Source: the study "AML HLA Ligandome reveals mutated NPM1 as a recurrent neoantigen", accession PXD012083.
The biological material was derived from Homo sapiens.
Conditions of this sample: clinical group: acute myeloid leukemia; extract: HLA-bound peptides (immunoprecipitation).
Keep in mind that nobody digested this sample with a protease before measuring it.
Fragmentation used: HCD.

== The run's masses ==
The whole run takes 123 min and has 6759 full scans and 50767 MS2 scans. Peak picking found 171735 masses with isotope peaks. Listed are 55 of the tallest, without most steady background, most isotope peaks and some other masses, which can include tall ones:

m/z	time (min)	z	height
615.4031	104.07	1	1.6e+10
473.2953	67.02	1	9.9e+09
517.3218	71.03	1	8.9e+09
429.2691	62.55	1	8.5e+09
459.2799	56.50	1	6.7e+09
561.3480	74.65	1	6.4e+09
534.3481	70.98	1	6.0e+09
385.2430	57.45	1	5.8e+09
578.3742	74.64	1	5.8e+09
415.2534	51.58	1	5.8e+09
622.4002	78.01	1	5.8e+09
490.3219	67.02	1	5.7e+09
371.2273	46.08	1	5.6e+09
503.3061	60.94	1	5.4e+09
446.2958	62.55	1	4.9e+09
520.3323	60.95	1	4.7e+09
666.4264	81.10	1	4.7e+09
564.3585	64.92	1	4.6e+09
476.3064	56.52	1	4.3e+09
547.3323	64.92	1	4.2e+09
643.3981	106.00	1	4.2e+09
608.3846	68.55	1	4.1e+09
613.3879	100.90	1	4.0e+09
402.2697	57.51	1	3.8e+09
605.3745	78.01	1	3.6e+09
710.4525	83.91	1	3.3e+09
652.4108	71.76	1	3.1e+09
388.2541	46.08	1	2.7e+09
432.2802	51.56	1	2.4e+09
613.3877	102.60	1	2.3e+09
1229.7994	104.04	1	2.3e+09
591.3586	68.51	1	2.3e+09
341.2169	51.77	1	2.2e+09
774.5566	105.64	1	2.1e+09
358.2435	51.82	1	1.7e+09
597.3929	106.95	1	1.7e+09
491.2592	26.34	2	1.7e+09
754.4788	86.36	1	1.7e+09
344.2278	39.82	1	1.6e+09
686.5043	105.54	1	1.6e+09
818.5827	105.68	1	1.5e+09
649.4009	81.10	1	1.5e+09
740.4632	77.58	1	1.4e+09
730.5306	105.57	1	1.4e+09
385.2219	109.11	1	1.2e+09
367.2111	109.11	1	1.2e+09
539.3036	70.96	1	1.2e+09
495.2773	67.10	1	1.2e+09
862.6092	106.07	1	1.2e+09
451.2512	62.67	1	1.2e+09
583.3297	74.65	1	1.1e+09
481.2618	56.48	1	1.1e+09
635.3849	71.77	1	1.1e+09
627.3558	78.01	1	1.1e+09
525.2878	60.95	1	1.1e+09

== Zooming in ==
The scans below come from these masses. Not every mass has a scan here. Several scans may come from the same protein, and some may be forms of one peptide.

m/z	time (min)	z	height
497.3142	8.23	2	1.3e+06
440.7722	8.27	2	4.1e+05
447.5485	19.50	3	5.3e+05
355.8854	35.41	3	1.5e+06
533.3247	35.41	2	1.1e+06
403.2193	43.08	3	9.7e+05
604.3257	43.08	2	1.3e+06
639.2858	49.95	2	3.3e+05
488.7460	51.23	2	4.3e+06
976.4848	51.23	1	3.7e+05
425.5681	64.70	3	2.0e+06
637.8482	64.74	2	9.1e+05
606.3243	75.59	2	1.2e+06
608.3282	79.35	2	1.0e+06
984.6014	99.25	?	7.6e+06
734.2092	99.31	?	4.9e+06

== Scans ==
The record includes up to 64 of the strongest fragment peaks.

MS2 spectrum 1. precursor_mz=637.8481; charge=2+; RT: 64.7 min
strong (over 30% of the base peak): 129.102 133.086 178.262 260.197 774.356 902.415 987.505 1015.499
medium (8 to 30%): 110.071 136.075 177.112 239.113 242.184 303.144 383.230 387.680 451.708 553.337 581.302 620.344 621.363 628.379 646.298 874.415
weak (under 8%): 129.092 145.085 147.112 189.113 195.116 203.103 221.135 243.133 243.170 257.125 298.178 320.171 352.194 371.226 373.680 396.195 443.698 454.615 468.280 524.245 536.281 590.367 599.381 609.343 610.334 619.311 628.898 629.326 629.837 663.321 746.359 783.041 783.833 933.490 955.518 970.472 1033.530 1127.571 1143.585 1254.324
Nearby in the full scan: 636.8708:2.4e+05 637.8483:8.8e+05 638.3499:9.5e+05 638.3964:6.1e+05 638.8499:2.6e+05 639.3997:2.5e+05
Sequence: YRYYQQLKL
Certainty: secure
Other possibilities: none in contention
From: Equilibrative nucleoside transporter 1 (SLC29A1, Q99808)
Interpreted peaks: 1015.499 [b7], 902.415 [b6], 987.505 [a7], 774.356 [b5], 260.197 [y2], 387.680 [b5^2], 874.415 [a6], 136.075 [immonium Y], 646.298 [b4], 242.184 [y2-H2O], 303.144 [b2-NH3], 451.708 [b6^2], 320.171 [b2], 243.170 [y2-NH3], 629.326 [p-NH3^2], 746.359 [a5], 955.518 [y7], 1143.585 [b8]

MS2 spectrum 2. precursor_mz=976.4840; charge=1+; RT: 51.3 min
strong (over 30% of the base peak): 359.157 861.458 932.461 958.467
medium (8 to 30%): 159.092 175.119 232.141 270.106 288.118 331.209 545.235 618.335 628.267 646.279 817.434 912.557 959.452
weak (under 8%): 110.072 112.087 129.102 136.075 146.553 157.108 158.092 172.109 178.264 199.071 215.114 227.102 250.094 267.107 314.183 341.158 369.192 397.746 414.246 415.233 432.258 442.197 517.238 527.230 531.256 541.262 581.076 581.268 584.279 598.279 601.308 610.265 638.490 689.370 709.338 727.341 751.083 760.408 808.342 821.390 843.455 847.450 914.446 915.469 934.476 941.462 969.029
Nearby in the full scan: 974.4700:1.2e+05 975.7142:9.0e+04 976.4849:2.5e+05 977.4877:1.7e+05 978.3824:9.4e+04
Sequence: DTAAWTVGR
Certainty: secure
Other possibilities: none in contention
From: Importin subunit beta-1 (KPNB1, Q14974)
Interpreted peaks: 861.458 [y8], 958.467 [p-H2O], 359.157 [b4], 175.119 [y1], 959.452 [p-NH3], 288.118 [b3], 646.279 [b6], 628.267 [b6-H2O], 545.235 [b5], 159.092 [immonium W], 331.209 [y3], 618.335 [y5], 232.141 [y2], 601.308 [y5-NH3], 517.238 [a5], 727.341 [b7-H2O], 432.258 [y4], 760.408 [y7], 415.233 [y4-NH3], 843.455 [y8-H2O], 689.370 [y6], 157.108 [y1-H2O], 112.087 [immonium R-NH3], 527.230 [b5-H2O], 414.246 [y4-H2O]

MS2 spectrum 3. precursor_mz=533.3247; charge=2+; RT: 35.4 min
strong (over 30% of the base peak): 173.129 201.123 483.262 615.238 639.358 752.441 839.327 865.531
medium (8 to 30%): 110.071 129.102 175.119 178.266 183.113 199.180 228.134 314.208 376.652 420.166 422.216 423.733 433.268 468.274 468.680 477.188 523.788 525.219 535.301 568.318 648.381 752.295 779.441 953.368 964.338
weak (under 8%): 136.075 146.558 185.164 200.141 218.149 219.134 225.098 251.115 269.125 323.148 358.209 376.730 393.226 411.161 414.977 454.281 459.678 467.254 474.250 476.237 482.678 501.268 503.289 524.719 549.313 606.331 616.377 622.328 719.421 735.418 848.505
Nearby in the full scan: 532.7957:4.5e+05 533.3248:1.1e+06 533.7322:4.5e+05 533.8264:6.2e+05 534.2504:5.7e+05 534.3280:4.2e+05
Sequence: TVILANHVAK
Certainty: secure
Other possibilities: none in contention
From: DNA replication licensing factor MCM2 (MCM2, P49736)
Interpreted peaks: 173.129 [a2], 865.531 [y8], 201.123 [b2], 752.441 [y7], 639.358 [y6], 433.268 [y8^2], 314.208 [b3], 568.318 [y5], 183.113 [b2-H2O], 129.102 [y1-H2O], 110.071 [immonium H], 422.216 [int ANHV], 622.328 [y6-NH3], 848.505 [b8], 454.281 [y4], 323.148 [int ANH], 735.418 [y7-NH3], 200.141 [y2-H2O], 218.149 [y2], 376.730 [y7^2]

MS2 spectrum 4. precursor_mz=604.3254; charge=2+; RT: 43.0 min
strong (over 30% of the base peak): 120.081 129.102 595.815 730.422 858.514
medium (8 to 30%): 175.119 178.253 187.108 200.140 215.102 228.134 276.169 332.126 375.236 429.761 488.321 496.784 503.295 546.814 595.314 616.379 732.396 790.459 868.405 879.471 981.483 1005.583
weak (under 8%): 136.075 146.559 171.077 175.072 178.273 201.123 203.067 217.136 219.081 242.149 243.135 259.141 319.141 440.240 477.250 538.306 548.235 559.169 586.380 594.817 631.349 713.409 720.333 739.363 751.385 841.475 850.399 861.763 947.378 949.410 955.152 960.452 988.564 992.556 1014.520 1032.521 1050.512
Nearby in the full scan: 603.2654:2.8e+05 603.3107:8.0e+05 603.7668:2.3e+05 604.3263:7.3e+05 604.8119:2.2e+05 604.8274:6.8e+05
Sequence: DSFKNQLVTR
Certainty: secure
Other possibilities: none in contention
From: Phosphatidylserine decarboxylase proenzyme, mitochondrial (PISD, Q9UG56)
Interpreted peaks: 730.422 [y6], 595.815 [p-NH3^2], 858.514 [y7], 120.081 [immonium F], 595.314 [p-H2O^2], 429.761 [y7^2], 616.379 [y5], 276.169 [y2], 503.295 [y8^2], 175.119 [y1], 375.236 [y3], 546.814 [y9^2], 488.321 [y4], 1005.583 [y8], 332.126 [b3-H2O], 175.072 [a2], 203.067 [b2], 259.141 [y2-NH3], 988.564 [y8-NH3], 201.123 [int VT], 720.333 [b6], 242.149 [int QL], 477.250 [int SFKN]

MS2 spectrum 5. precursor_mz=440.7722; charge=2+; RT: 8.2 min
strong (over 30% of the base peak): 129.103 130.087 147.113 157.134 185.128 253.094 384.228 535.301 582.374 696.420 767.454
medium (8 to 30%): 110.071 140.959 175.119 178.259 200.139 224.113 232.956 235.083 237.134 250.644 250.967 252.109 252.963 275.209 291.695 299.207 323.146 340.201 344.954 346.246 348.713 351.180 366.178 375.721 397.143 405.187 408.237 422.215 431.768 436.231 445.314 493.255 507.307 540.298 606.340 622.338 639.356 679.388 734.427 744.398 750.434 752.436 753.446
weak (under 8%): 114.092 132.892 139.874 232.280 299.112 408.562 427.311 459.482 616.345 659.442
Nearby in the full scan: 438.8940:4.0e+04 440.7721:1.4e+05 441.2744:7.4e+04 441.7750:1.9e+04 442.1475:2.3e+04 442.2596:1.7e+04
Sequence: LANHVAKK
Certainty: secure
Other possibilities: none in contention
From: DNA replication licensing factor MCM2 (MCM2, P49736)
Interpreted peaks: 129.103 [y1-H2O], 147.113 [y1], 157.134 [a2], 384.228 [y7^2], 767.454 [y7], 130.087 [y1-NH3], 185.128 [b2], 582.374 [y5], 696.420 [y6], 535.301 [b5], 346.246 [y3], 408.237 [a4], 348.713 [y6^2], 436.231 [b4], 606.340 [b6], 445.314 [y4], 110.071 [immonium H], 252.109 [int NH], 422.215 [int ANHV], 351.180 [int NHV], 323.146 [int ANH], 507.307 [a5], 431.768 [p-H2O^2], 275.209 [y2], 237.134 [int HV], 750.434 [y7-NH3], 200.139 [int AK], 375.721 [y7-NH3^2], 734.427 [b7], 679.388 [y6-NH3], 224.113 [int NH-CO], 299.207 [int VAK], 340.201 [y6-NH3^2], 291.695 [y5^2]

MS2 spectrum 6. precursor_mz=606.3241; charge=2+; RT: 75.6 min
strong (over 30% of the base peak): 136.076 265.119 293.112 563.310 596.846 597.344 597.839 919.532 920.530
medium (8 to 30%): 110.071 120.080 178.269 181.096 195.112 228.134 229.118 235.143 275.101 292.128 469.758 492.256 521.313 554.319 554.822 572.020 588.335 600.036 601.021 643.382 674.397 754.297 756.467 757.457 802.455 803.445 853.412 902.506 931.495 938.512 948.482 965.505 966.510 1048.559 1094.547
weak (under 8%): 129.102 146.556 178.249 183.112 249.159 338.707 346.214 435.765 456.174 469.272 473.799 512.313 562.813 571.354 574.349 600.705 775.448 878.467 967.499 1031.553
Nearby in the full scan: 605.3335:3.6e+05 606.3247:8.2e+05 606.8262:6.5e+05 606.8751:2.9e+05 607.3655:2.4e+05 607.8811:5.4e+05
Sequence: YEYLRQLQV
Certainty: secure
Other possibilities: none in contention
From: Armadillo repeat-containing protein 7 (ARMC7, Q9H6L4)
Interpreted peaks: 136.076 [immonium Y], 919.532 [y7], 265.119 [a2], 293.112 [b2], 966.510 [b7], 229.118 [y2-NH3], 902.506 [y7-NH3], 948.482 [b7-H2O], 853.412 [b6], 1048.559 [y8], 756.467 [y6], 643.382 [y5], 1094.547 [b8], 275.101 [b2-H2O], 228.134 [y2-H2O], 456.174 [b3], 1031.553 [y8-NH3], 469.272 [y4-H2O]

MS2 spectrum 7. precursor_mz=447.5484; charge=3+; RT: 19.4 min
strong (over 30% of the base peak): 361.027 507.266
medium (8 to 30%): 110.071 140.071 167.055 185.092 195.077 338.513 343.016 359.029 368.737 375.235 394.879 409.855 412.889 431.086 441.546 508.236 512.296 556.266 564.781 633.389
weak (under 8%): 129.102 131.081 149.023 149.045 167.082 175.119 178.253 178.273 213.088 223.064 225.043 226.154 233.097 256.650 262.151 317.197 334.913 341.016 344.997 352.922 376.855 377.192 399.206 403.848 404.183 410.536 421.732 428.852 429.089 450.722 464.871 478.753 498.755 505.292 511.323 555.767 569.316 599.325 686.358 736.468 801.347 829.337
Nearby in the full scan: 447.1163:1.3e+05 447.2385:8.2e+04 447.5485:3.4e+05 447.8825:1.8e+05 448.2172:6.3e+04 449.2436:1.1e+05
Sequence: [Gln->pyro-Glu]-QTDGNRSSHSRL
Certainty: secure
Other possibilities: none in contention
From: BH3-interacting domain death agonist (BID, P55957)
Interpreted peaks: 507.266 [y9^2], 564.781 [y10^2], 338.513 [y9^3], 185.092 [a2], 375.235 [y3], 512.296 [y4], 441.546 [p-H2O^3], 110.071 [immonium H], 195.077 [b2-H2O], 556.266 [y10-NH3^2], 213.088 [b2], 256.650 [y4^2], 498.755 [y9-NH3^2], 599.325 [y5], 829.337 [b8], 555.767 [y10-H2O^2], 686.358 [y6], 377.192 [y10^3 isotope], 410.536 [y11^3], 478.753 [y8^2], 421.732 [y7^2], 376.855 [y10^3], 801.347 [a8]

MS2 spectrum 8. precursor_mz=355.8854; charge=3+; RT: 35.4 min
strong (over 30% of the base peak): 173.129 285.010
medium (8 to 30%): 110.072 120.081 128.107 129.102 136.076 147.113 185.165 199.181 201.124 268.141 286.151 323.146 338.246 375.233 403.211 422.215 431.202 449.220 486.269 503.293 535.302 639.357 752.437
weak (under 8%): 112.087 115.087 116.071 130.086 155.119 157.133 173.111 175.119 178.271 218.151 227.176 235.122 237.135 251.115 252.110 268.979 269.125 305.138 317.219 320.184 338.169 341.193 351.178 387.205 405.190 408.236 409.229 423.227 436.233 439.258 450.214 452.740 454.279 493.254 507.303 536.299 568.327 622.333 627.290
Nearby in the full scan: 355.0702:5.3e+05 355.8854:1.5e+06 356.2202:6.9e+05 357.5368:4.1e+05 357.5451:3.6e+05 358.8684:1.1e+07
The same neutral mass as scan 3, at another charge and at about the same time. Recurring here: that scan's b2, y2, y4, y5, y6 and y7.
Sequence: TVILANHVAK
Certainty: secure
Other possibilities: none in contention
From: DNA replication licensing factor MCM2 (MCM2, P49736)
Interpreted peaks: 173.129 [a2], 129.102 [y1-H2O], 639.357 [y6], 323.146 [int ANH], 110.072 [immonium H], 752.437 [y7], 201.124 [b2], 422.215 [int ANHV], 147.113 [y1], 436.233 [int LANH], 568.327 [y5], 454.279 [y4], 130.086 [y1-NH3], 351.178 [int NHV], 622.333 [y6-NH3], 218.151 [y2], 320.184 [y6^2], 317.219 [y3]

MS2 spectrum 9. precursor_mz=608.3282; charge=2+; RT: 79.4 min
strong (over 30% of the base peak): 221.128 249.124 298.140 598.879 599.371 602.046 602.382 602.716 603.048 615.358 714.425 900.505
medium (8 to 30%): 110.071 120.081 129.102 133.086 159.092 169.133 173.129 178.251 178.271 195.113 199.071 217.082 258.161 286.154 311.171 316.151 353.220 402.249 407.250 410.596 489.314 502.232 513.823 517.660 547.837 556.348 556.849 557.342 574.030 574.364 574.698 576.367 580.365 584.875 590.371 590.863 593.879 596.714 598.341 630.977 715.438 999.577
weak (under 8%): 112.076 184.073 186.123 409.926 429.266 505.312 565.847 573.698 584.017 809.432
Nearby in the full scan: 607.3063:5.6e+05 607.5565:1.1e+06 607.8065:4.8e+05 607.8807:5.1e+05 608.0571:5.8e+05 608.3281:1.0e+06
Sequence: DTVWVNVGGLR
Certainty: secure
Other possibilities: none in contention
From: tRNA (guanine(6)-N(2))-methyltransferase THUMP3 (THUMPD3, Q9BV44)
Interpreted peaks: 900.505 [y8], 714.425 [y7], 615.358 [y6], 298.140 [b3-H2O], 402.249 [y4], 159.092 [immonium W], 217.082 [b2], 199.071 [b2-H2O], 316.151 [b3], 999.577 [y9], 502.232 [b4]

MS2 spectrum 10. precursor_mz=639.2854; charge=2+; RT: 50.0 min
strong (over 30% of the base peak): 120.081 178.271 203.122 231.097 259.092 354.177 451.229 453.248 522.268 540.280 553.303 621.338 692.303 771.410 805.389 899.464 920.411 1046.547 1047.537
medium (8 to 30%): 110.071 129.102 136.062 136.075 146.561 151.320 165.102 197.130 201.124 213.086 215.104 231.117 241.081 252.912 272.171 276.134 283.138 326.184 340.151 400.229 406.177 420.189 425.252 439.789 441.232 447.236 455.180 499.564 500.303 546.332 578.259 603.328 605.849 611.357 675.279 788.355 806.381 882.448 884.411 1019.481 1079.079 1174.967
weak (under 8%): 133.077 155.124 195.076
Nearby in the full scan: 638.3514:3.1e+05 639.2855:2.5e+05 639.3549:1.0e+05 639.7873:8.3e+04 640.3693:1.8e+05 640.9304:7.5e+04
Sequence: EEVDINGTHTY
Certainty: secure
Other possibilities: none in contention
From: Natural killer cell receptor 2B4 (CD244, Q9BZW8)
Interpreted peaks: 259.092 [b2], 920.411 [y8], 692.303 [y6], 231.097 [a2], 805.389 [y7], 420.189 [y3], 455.180 [b4-H2O], 1019.481 [y9], 241.081 [b2-H2O], 578.259 [y5], 340.151 [b3-H2O], 675.279 [y6-NH3], 136.075 [immonium Y], 110.071 [immonium H], 788.355 [y7-NH3]

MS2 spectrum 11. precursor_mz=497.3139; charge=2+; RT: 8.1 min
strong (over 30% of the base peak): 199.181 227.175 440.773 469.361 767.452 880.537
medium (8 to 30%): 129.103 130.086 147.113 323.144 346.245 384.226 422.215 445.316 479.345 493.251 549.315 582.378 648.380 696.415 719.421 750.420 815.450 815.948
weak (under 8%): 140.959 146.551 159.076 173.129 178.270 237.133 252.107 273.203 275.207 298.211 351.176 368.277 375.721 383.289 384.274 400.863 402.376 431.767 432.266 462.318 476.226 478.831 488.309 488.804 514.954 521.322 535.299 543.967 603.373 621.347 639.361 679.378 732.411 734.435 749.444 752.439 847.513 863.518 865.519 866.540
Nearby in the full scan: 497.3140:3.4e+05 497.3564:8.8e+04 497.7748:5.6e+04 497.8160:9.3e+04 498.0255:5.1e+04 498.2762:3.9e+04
Against scan 5, this peptide measures about 113.08 Da heavier. Recurring here: scan 5's y1, y2, y3, y4, y5, y6, y7 and y7^2. Shifted by that mass: scan 5's b2 to 298.211 (b3 here), b4 to 549.315 (b5 here), b5 to 648.380 (b6 here), b6 to 719.421 (b7 here), b7 to 847.513 (b8 here).
Sequence: ILANHVAKK
Certainty: secure
Other possibilities: none in contention
From: DNA replication licensing factor MCM2 (MCM2, P49736)
Interpreted peaks: 767.452 [y7], 199.181 [a2], 440.773 [y8^2], 227.175 [b2], 880.537 [y8], 147.113 [y1], 696.415 [y6], 129.103 [y1-H2O], 422.215 [int ANHV], 384.226 [y7^2], 346.245 [y3], 648.380 [b6], 323.144 [int ANH], 750.420 [y7-NH3], 582.378 [y5], 719.421 [b7], 130.086 [y1-NH3], 549.315 [b5], 445.316 [y4], 521.322 [a5], 298.211 [b3], 488.804 [p-NH3^2], 847.513 [b8], 863.518 [y8-NH3], 275.207 [y2], 351.176 [int NHV], 237.133 [int HV], 488.309 [p-H2O^2], 375.721 [y7-NH3^2]

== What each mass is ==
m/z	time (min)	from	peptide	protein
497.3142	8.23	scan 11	ILANHVAKK	MCM2
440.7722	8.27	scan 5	LANHVAKK	MCM2
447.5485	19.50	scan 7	[Gln->pyro-Glu]-QTDGNRSSHSRL	BID
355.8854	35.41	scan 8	TVILANHVAK	MCM2
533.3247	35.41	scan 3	TVILANHVAK	MCM2
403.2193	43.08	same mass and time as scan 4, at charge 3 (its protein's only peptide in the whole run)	DSFKNQLVTR	PISD (rests on one peptide)
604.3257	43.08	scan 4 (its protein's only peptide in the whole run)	DSFKNQLVTR	PISD (rests on one peptide)
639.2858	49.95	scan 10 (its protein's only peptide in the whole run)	EEVDINGTHTY	CD244 (rests on one peptide)
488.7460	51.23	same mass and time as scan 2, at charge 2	DTAAWTVGR	KPNB1
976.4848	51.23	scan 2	DTAAWTVGR	KPNB1
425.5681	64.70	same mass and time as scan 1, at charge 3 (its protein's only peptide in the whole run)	YRYYQQLKL	SLC29A1 (rests on one peptide)
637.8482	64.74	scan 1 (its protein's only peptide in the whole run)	YRYYQQLKL	SLC29A1 (rests on one peptide)
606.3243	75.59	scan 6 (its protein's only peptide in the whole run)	YEYLRQLQV	ARMC7 (rests on one peptide)
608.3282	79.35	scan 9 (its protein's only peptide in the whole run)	DTVWVNVGGLR	THUMPD3 (rests on one peptide)
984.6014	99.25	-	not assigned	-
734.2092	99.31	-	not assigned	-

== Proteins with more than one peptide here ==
- Scans 3, 5, 8 and 11: 3 peptides of DNA replication licensing factor MCM2 (MCM2, P49736). These scans cover residues 437-447 of its 904 residues.